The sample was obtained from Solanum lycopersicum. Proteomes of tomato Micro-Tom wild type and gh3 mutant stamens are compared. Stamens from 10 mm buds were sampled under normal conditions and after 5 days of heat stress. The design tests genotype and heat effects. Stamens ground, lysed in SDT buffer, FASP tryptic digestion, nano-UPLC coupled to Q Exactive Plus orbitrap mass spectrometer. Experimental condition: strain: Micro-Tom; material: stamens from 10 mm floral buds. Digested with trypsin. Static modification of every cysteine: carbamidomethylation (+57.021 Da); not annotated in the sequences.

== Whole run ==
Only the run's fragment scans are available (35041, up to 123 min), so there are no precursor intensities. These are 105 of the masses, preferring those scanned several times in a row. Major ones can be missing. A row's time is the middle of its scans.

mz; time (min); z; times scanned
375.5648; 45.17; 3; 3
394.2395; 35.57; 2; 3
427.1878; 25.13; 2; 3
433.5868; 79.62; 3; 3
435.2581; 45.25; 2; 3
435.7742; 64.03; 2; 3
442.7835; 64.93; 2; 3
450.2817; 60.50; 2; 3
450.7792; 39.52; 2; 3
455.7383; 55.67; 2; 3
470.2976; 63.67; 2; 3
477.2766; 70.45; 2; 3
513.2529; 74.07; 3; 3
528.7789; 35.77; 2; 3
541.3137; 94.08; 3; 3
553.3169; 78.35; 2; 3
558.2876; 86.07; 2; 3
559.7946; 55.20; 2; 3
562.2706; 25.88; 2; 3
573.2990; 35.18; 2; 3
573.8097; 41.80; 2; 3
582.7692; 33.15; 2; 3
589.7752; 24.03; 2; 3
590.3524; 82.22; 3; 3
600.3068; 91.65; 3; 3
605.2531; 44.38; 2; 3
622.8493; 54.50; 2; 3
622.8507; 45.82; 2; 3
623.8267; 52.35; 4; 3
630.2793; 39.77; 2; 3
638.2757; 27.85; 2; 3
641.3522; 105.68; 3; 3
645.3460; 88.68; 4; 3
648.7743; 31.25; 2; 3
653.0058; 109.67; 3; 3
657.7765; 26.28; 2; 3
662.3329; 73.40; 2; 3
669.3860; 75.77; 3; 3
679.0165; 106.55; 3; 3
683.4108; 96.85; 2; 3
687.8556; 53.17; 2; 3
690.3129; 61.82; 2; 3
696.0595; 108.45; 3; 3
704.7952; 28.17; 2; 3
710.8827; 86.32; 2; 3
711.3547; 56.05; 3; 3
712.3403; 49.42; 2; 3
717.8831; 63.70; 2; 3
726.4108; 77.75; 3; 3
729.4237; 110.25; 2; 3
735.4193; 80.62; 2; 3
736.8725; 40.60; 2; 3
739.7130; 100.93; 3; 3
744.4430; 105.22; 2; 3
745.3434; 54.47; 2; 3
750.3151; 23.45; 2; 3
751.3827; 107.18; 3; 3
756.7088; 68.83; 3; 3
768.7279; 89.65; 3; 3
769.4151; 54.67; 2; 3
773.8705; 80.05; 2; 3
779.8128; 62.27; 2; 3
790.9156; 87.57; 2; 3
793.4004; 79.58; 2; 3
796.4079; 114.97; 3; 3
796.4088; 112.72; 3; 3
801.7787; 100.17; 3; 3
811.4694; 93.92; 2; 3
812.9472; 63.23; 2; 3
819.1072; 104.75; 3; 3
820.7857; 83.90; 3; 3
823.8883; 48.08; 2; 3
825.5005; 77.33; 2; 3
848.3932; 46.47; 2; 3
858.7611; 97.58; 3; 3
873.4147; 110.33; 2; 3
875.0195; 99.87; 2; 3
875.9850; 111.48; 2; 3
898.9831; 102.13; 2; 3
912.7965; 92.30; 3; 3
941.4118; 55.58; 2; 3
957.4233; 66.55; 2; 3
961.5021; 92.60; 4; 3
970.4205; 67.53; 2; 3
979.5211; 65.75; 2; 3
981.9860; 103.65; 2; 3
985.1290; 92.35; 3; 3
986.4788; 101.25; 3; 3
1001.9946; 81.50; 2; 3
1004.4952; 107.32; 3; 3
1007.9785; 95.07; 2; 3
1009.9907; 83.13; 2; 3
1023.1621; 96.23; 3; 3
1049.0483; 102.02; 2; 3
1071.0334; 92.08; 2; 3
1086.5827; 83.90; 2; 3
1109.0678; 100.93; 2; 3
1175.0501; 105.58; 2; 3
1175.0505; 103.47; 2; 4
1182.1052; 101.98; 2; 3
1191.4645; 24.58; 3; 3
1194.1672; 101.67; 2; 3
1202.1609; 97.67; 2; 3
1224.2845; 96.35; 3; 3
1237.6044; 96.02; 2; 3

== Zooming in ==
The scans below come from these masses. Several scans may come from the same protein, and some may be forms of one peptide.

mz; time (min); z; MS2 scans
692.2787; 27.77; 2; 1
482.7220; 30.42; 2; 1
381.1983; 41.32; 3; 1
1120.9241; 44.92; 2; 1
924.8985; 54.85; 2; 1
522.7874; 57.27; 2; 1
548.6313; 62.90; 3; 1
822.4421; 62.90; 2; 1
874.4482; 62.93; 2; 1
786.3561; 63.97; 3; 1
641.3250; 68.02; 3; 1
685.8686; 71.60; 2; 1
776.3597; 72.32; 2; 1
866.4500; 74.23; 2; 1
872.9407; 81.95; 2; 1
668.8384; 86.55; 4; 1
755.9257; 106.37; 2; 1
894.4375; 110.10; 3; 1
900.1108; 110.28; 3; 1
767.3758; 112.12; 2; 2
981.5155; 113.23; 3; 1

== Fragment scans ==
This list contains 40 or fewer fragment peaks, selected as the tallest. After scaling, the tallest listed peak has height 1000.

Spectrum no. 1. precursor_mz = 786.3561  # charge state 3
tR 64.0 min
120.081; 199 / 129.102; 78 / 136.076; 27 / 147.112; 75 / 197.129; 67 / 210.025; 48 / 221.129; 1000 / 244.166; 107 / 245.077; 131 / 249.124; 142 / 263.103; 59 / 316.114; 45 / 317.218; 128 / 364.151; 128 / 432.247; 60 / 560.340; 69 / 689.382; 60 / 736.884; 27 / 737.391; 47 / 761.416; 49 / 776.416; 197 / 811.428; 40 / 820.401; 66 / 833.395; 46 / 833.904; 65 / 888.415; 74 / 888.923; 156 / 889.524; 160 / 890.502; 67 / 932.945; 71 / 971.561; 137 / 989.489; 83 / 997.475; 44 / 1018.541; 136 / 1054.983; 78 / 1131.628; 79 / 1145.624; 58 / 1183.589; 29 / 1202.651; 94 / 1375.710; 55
Candidate: unknown

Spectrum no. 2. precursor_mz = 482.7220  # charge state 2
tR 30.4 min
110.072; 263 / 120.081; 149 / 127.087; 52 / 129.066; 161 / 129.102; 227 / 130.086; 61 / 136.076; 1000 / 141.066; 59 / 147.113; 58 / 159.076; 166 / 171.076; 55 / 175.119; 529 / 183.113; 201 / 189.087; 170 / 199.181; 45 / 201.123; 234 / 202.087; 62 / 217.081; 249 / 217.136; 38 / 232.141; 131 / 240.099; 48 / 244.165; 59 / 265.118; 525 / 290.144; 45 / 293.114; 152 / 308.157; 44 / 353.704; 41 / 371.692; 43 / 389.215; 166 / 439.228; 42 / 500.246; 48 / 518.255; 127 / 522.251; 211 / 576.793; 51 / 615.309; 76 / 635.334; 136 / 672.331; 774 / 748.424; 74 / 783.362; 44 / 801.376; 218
Candidate: YEGPEVDR, probability 99%
From: Annexin (A0A3Q7GAC0)
Assigned peaks: 175.119: y1; 290.144: y2; 389.215: y3; 518.255: y4; 615.309: y5; 308.157: y5++; 672.331: y6; 801.376: y7; 293.114: b2; 500.246: y4-H2O; 783.362: y7-H2O; 265.118: a2; 136.076: Imm-Y

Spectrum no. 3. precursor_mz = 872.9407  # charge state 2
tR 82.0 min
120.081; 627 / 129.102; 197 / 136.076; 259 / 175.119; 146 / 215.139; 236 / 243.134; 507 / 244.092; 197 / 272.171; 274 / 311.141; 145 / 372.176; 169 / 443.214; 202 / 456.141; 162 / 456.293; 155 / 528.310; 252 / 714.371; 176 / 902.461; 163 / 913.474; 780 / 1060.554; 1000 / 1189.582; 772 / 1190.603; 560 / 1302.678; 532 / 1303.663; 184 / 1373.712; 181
Candidate: IEEALEFAQEELAPR, probability 99%
From: CTLH domain-containing protein (LOC101263084, A0A3Q7FDD0)
Assigned peaks: 175.119: y1; 272.171: y2; 456.293: y4; 714.371: y6; 913.474: y8; 1060.554: y9; 1189.582: y10; 1302.678: y11; 1373.712: y12; 243.134: b2; 372.176: b3; 443.214: b4; 215.139: a2; 120.081: Imm-F

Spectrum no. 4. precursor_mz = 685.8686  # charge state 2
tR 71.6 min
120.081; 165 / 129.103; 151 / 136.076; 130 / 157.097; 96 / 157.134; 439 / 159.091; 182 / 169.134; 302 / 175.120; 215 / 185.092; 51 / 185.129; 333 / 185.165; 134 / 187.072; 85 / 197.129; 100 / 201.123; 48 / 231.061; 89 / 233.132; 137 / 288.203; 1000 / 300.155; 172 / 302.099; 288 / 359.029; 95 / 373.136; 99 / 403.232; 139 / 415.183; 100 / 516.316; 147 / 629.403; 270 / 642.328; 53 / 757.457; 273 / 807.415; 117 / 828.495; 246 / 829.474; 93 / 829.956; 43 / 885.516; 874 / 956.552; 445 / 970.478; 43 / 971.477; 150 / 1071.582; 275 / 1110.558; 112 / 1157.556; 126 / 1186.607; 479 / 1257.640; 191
Candidate: LADDAGAQLLDIR, probability 99%
From: Rhodanese domain-containing protein (A0A3Q7F5X4)
Assigned peaks: 175.120: y1; 288.203: y2; 403.232: y3; 516.316: y4; 629.403: y5; 757.457: y6; 828.495: y7; 885.516: y8; 956.552: y9; 1071.582: y10; 1186.607: y11; 1257.640: y12; 185.129: b2; 300.155: b3; 415.183: b4; 157.134: a2; 187.072: int. AD; 231.061: int. DD; 302.099: int. ADD; 373.136: int. ADDA

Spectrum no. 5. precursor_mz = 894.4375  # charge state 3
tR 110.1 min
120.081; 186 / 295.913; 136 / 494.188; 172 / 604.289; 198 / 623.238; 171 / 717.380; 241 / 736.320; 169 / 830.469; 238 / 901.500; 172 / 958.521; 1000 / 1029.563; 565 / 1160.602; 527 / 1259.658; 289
Candidate: SQDYEIGDGTTGVVVMAGALLEQAEK, probability 90%
From: T-complex protein 1 subunit epsilon (LOC101251777, A0A3Q7GD89)
Assigned peaks: 604.289: y5; 717.380: y6; 830.469: y7; 901.500: y8; 958.521: y9; 1029.563: y10; 1160.602: y11; 1259.658: y12; 494.188: b4; 623.238: b5; 736.320: b6

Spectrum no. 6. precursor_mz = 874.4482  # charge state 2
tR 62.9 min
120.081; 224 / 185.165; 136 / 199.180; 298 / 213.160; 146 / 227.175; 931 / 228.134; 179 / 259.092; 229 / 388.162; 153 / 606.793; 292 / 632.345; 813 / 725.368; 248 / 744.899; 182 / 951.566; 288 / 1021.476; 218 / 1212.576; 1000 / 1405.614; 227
Candidate: IIVQCLNQM[Oxidation]PSGMIK, probability 60%
From: NADH-quinone oxidoreductase subunit D domain-containing protein (A0A494G8T9), if the peptide is right
Assigned peaks: 632.345: y6; 1021.476: y9; 227.175: b2; 1405.614: y12-NH3; 199.180: a2; 185.165: int. IV-CO; 213.160: int. IV; 228.134: int. VQ; 388.162: int. VQC

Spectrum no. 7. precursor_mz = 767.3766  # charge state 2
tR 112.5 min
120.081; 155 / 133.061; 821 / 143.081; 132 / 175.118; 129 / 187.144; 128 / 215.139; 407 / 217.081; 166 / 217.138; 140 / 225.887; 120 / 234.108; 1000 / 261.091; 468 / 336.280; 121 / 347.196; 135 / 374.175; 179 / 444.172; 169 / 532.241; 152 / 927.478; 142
Candidate: AAEGDIVSAIMELTN, probability 90%
From: NAC-A/B domain-containing protein (A0A3Q7IKU9)
Assigned peaks: 133.061: y1; 234.108: y2; 347.196: y3; 143.081: b2; 444.172: b5; 927.478: b10; 217.081: y2-NH3; 187.144: int. LT-CO; 215.139: int. LT; 261.091: int. ME; 374.175: int. IME

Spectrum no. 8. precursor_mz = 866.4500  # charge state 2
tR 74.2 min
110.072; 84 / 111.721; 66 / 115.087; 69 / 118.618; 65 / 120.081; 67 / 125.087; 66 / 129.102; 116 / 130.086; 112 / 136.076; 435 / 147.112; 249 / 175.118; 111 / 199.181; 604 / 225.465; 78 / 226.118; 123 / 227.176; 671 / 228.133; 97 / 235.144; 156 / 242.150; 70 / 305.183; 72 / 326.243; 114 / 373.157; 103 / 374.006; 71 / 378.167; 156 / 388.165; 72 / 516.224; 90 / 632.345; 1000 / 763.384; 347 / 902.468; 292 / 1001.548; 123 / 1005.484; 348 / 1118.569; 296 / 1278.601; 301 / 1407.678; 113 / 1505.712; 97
Candidate: IIVQCLNQMPSGMIK, probability 99%
From: NADH-quinone oxidoreductase subunit D domain-containing protein (A0A494G8T9)
Assigned peaks: 147.112: y1; 632.345: y6; 763.384: y7; 1005.484: y9; 1118.569: y10; 1278.601: y11; 227.176: b2; 326.243: b3; 129.102: y1-H2O; 130.086: y1-NH3; 199.181: a2; 228.133: int. VQ; 373.157: int. MPSG; 388.165: int. VQC; 516.224: int. QCLN

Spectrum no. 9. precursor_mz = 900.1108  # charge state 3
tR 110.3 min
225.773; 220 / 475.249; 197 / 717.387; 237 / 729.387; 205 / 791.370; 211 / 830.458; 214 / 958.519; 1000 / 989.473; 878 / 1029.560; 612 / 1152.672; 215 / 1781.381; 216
Candidate: SQDYEIGDGTTGVVVM[Oxidation]AGALLEQAEK isolated at M+1, probability 60%
From: T-complex protein 1 subunit epsilon (LOC101251777, A0A3Q7GD89), if the peptide is right
Assigned peaks: 475.249: y4; 717.387: y6; 830.458: y7; 958.519: y9; 1029.560: y10

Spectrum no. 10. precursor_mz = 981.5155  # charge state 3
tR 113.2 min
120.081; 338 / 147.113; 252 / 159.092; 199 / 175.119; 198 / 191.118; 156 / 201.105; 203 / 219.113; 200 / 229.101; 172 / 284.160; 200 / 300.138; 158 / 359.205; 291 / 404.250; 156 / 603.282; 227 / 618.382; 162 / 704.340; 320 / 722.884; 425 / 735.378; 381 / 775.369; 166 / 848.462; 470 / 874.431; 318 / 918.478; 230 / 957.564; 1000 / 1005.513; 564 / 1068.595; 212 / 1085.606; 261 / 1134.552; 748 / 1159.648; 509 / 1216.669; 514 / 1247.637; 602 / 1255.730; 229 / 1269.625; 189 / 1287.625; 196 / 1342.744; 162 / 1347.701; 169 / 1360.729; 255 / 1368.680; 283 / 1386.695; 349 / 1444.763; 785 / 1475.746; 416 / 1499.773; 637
Candidate: AFADALDAVPMALAENSGLQPIETLSAVK, probability 90%
From: T-complex protein 1 subunit epsilon (LOC101251777, A0A3Q7GD89)
Assigned peaks: 147.113: y1; 404.250: y4; 618.382: y6; 957.564: y9; 1255.730: y12; 1342.744: y13; 219.113: b2; 775.369: b8; 874.431: b9; 1068.595: y10-NH3; 201.105: b2-H2O; 191.118: a2; 300.138: int. PMA; 120.081: Imm-F

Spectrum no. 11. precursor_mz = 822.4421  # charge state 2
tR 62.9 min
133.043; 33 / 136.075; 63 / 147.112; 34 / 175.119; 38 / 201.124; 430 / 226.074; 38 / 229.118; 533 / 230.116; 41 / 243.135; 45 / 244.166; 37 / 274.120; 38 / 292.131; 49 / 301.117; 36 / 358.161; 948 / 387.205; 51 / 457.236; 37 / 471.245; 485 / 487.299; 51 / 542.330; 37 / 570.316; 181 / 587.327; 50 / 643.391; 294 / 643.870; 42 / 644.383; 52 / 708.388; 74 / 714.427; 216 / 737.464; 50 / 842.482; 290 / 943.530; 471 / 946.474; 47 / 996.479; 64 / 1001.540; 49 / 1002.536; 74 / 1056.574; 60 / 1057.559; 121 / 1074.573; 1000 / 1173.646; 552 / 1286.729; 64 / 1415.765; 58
Candidate: DIELVMTQAGVSRPK, probability 99%
From: NAC-A/B domain-containing protein (A0A3Q7IKU9)
Assigned peaks: 147.112: y1; 244.166: y2; 487.299: y4; 643.391: y6; 714.427: y7; 842.482: y8; 943.530: y9; 1074.573: y10; 1173.646: y11; 587.327: y11++; 1286.729: y12; 643.870: y12++; 1415.765: y13; 708.388: y13++; 229.118: b2; 358.161: b3; 471.245: b4; 570.316: b5; 1056.574: y10-H2O; 1057.559: y10-NH3; 201.124: a2; 230.116: int. TQ; 243.135: int. IE

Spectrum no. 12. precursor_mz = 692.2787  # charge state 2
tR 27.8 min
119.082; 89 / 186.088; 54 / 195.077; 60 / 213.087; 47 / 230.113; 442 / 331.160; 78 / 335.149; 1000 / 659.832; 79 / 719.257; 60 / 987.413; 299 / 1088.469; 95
Candidate: QSDCSDGWLCR, probability 35%
From: Carboxypeptidase A inhibitor-like domain-containing protein (A0A3Q7EXX4), if the peptide is right
Assigned peaks: 335.149: y2

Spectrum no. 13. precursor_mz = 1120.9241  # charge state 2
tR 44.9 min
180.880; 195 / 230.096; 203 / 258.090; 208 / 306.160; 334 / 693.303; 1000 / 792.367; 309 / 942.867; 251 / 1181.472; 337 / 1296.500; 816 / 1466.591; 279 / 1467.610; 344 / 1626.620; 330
Candidate: ENNPCCGIDCNDVGTNDMR, probability 90%
From: T-complex protein 1 subunit epsilon (LOC101251777, A0A3Q7GD89)
Assigned peaks: 306.160: y2; 693.303: y6; 792.367: y7; 1181.472: y10; 1296.500: y11; 1466.591: y13; 1626.620: y14; 230.096: int. PC-CO; 258.090: int. PC

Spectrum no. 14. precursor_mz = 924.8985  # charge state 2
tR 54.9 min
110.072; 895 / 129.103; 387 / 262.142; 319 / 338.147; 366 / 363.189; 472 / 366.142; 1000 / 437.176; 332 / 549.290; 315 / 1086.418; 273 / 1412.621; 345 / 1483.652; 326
Candidate: [Acetyl]-ADHAGENDSFVDSVTDK, probability 90%
From: Reticulon-like protein (A0A3Q7GRU5)
Assigned peaks: 262.142: y2; 363.189: y3; 549.290: y5; 1412.621: y13; 1483.652: y14; 366.142: b3; 437.176: b4; 1086.418: b10; 129.103: y1-H2O; 338.147: a3; 110.072: Imm-H

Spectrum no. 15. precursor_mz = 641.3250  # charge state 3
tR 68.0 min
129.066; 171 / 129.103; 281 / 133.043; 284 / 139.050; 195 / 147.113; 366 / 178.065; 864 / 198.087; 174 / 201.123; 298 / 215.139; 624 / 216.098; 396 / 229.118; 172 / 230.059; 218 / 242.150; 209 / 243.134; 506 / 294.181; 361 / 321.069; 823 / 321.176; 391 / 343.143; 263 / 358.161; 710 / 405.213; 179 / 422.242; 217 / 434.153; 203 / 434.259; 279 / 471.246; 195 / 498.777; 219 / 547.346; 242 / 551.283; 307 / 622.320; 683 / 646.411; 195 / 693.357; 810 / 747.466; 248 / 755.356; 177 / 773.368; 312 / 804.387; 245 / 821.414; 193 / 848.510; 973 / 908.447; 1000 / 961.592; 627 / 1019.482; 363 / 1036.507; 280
Candidate: IEDLSSQLQSQAAEQFK, probability 90%
From: NAC-A/B domain-containing protein (A0A3Q7IKU9)
Assigned peaks: 147.113: y1; 294.181: y2; 422.242: y3; 551.283: y4; 622.320: y5; 693.357: y6; 821.414: y7; 908.447: y8; 1036.507: y9; 243.134: b2; 358.161: b3; 471.246: b4; 773.368: b7; 129.103: y1-H2O; 405.213: y3-NH3; 804.387: y7-NH3; 1019.482: y9-NH3; 755.356: b7-H2O; 215.139: a2; 198.087: int. SQ-H2O; 201.123: int. LS; 216.098: int. SQ; 229.118: int. DL; 242.150: int. QL

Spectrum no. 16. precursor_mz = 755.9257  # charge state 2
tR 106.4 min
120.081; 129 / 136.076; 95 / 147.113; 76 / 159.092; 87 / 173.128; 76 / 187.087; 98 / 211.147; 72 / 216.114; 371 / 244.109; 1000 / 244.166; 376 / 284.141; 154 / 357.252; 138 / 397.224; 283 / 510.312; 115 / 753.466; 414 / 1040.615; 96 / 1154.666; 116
Candidate: GWLNSSLPWILPK, probability 99%
From: Rhodanese domain-containing protein (A0A3Q7F5X4)
Assigned peaks: 147.113: y1; 244.166: y2; 357.252: y3; 753.466: y6; 1040.615: y9; 1154.666: y10; 244.109: b2; 216.114: a2; 211.147: int. LP; 284.141: int. PW; 397.224: int. LPW; 510.312: int. LPWI; 159.092: Imm-W

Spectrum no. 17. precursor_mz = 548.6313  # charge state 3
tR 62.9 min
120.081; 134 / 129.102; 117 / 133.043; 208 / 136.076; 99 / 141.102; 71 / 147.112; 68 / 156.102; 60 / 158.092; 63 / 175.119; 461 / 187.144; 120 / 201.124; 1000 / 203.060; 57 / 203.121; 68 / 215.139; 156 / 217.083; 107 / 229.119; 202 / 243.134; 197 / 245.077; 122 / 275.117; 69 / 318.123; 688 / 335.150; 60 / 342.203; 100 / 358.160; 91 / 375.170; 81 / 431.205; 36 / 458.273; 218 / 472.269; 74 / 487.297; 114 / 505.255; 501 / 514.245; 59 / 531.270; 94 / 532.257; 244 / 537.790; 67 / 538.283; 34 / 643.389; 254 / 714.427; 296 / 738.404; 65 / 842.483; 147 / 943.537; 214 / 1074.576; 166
The same neutral mass as scan 11, in a different charge state and at about the same time. The peaks in common include that scan's b3, y1, y4, y6, y7, y8, y9 and y10.
Candidate: DIELVMTQAGVSRPK, probability 99%
From: NAC-A/B domain-containing protein (A0A3Q7IKU9)
Assigned peaks: 147.112: y1; 487.297: y4; 643.389: y6; 714.427: y7; 842.483: y8; 943.537: y9; 472.269: y9++; 1074.576: y10; 537.790: y10++; 229.119: b2; 358.160: b3; 129.102: y1-H2O; 201.124: a2; 342.203: int. ELV

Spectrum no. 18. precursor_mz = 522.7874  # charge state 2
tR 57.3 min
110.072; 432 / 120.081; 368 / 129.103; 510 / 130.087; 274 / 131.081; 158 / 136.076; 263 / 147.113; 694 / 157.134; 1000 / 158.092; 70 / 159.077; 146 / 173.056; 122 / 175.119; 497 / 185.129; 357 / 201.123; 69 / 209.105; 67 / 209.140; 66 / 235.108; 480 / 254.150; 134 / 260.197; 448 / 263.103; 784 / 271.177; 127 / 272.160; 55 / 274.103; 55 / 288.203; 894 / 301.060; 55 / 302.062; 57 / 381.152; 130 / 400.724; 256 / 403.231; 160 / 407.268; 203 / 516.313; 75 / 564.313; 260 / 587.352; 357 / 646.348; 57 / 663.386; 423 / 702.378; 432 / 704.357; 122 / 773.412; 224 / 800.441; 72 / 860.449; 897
Candidate: ALSADAIDLR, probability 99%
From: Annexin (A0A3Q7GAC0)
Assigned peaks: 175.119: y1; 288.203: y2; 403.231: y3; 516.313: y4; 587.352: y5; 702.378: y6; 773.412: y7; 860.449: y8; 185.129: b2; 272.160: b3; 158.092: y1-NH3; 271.177: y2-NH3; 254.150: b3-H2O; 157.134: a2; 131.081: int. SA-CO; 159.077: int. SA; 201.123: int. LS; 274.103: int. SAD

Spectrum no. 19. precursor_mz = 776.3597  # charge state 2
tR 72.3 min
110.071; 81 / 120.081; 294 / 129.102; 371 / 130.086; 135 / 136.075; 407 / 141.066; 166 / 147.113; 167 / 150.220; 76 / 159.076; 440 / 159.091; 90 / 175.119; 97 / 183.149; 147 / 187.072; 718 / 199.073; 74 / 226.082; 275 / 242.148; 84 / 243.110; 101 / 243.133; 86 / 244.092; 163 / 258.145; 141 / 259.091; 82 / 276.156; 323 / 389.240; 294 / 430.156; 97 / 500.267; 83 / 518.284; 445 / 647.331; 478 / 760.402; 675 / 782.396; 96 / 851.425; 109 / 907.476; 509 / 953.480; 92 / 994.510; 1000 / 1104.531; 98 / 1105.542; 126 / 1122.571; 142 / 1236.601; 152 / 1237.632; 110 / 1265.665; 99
Candidate: GEENQSFLEELEK, probability 99%
From: CTLH domain-containing protein (LOC101263084, A0A3Q7FDD0)
Assigned peaks: 147.113: y1; 276.156: y2; 389.240: y3; 518.284: y4; 647.331: y5; 760.402: y6; 907.476: y7; 994.510: y8; 1122.571: y9; 1236.601: y10; 187.072: b2; 430.156: b4; 129.102: y1-H2O; 130.086: y1-NH3; 258.145: y2-H2O; 500.267: y4-H2O; 1105.542: y9-NH3; 159.076: a2; 226.082: int. EN-H2O; 243.110: int. NQ; 243.133: int. LE; 244.092: int. EN; 259.091: int. EE; 120.081: Imm-F

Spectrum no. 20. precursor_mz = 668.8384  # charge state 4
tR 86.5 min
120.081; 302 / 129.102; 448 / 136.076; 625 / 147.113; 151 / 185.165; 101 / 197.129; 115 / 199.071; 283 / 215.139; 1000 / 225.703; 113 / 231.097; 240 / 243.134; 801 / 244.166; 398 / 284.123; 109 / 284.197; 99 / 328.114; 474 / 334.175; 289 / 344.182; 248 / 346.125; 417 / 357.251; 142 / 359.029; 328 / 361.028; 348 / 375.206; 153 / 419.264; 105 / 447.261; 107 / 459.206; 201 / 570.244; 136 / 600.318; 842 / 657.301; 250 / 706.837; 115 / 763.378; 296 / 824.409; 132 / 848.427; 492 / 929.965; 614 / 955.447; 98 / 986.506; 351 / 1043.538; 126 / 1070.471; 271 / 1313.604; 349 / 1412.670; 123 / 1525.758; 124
Candidate: LEDTELIYGIIVDKDMSHPQMPK, probability 99%
From: T-complex protein 1 subunit epsilon (LOC101251777, A0A3Q7GD89)
Assigned peaks: 147.113: y1; 244.166: y2; 375.206: y3; 600.318: y5; 824.409: y7; 955.447: y8; 1070.471: y9; 1313.604: y11; 657.301: y11++; 1412.670: y12; 706.837: y12++; 1525.758: y13; 763.378: y13++; 848.427: y15++; 929.965: y16++; 986.506: y17++; 243.134: b2; 459.206: b4; 129.102: y1-H2O; 570.244: b5-H2O; 215.139: a2; 231.097: int. TE; 284.197: int. GII; 328.114: int. EDT-H2O; 334.175: int. IYG; 344.182: int. TEL; 346.125: int. EDT; 447.261: int. LIYG; 136.076: Imm-Y

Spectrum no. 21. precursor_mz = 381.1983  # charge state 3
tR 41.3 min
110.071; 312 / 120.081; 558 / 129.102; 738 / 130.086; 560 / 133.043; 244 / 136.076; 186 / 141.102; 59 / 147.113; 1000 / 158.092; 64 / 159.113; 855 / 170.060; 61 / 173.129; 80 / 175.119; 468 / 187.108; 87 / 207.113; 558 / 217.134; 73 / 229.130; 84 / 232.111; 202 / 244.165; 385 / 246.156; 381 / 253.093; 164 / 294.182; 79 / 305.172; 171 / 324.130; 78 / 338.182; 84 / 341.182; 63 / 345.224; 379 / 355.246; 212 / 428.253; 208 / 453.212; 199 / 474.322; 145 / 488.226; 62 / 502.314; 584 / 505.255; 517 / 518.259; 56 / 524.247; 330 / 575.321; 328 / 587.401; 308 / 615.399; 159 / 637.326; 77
Candidate: SIHDALCVAR, probability 99%
From: T-complex protein 1 subunit epsilon (LOC101251777, A0A3Q7GD89)
Assigned peaks: 175.119: y1; 246.156: y2; 345.224: y3; 505.255: y4; 338.182: b3; 453.212: b4; 524.247: b5; 637.326: b6; 158.092: y1-NH3; 229.130: y2-NH3; 488.226: y4-NH3; 173.129: a2; 324.130: int. HDA; 110.071: Imm-H; 133.043: Imm-C(cam)

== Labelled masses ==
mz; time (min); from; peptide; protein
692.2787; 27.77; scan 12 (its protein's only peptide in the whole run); QSDCSDGWLCR (only a guess); Carboxypeptidase A inhibitor-like domain-containing protein (A0A3Q7EXX4), if the peptide is right (rests on one peptide)
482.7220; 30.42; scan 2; YEGPEVDR; Annexin (A0A3Q7GAC0)
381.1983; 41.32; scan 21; SIHDALCVAR; T-complex protein 1 subunit epsilon (A0A3Q7GD89)
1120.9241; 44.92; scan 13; ENNPCCGIDCNDVGTNDMR; T-complex protein 1 subunit epsilon (A0A3Q7GD89)
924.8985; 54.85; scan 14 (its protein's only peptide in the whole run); [Acetyl]-ADHAGENDSFVDSVTDK; Reticulon-like protein (A0A3Q7GRU5) (rests on one peptide)
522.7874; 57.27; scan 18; ALSADAIDLR; Annexin (A0A3Q7GAC0)
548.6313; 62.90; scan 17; DIELVMTQAGVSRPK; NAC-A/B domain-containing protein (A0A3Q7IKU9)
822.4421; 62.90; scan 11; DIELVMTQAGVSRPK; NAC-A/B domain-containing protein (A0A3Q7IKU9)
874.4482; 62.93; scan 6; IIVQCLNQM[Oxidation]PSGMIK (uncertain); NADH-quinone oxidoreductase subunit D domain-containing protein (A0A494G8T9), if the peptide is right
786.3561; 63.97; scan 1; unlabelled; -
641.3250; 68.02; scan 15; IEDLSSQLQSQAAEQFK; NAC-A/B domain-containing protein (A0A3Q7IKU9)
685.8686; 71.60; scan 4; LADDAGAQLLDIR; Rhodanese domain-containing protein (A0A3Q7F5X4)
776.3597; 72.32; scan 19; GEENQSFLEELEK; CTLH domain-containing protein (A0A3Q7FDD0)
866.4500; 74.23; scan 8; IIVQCLNQMPSGMIK; NADH-quinone oxidoreductase subunit D domain-containing protein (A0A494G8T9)
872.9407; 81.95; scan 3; IEEALEFAQEELAPR; CTLH domain-containing protein (A0A3Q7FDD0)
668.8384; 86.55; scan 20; LEDTELIYGIIVDKDMSHPQMPK; T-complex protein 1 subunit epsilon (A0A3Q7GD89)
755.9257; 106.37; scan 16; GWLNSSLPWILPK; Rhodanese domain-containing protein (A0A3Q7F5X4)
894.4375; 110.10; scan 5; SQDYEIGDGTTGVVVMAGALLEQAEK; T-complex protein 1 subunit epsilon (A0A3Q7GD89)
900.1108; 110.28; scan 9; SQDYEIGDGTTGVVVM[Oxidation]AGALLEQAEK isolated at M+1 (uncertain); T-complex protein 1 subunit epsilon (A0A3Q7GD89), if the peptide is right
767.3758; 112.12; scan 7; AAEGDIVSAIMELTN; NAC-A/B domain-containing protein (A0A3Q7IKU9)
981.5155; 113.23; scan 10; AFADALDAVPMALAENSGLQPIETLSAVK; T-complex protein 1 subunit epsilon (A0A3Q7GD89)

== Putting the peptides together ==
- Scans 2 and 18: 2 peptides of Annexin (A0A3Q7GAC0). These scans cover residues 111-120 and 174-181 of its 332 residues.
- Scans 3 and 19: 2 peptides of CTLH domain-containing protein (LOC101263084, A0A3Q7FDD0). These scans cover residues 132-159 of its 242 residues.
- Scans 4 and 16: 2 peptides of Rhodanese domain-containing protein (A0A3Q7F5X4). These scans cover residues 139-151 and 237-249 of its 443 residues.
- Scans 5, 10, 13, 20 and 21: 5 peptides of T-complex protein 1 subunit epsilon (LOC101251777, A0A3Q7GD89). These scans cover residues 93-118, 215-237, 397-406, 446-474 and 480-498 of its 535 residues. Scan 9 may belong here too.
- Scans 7, 11, 15 and 17: 3 peptides of NAC-A/B domain-containing protein (A0A3Q7IKU9). These scans cover residues 112-128, 160-174 and 181-195 of its 195 residues.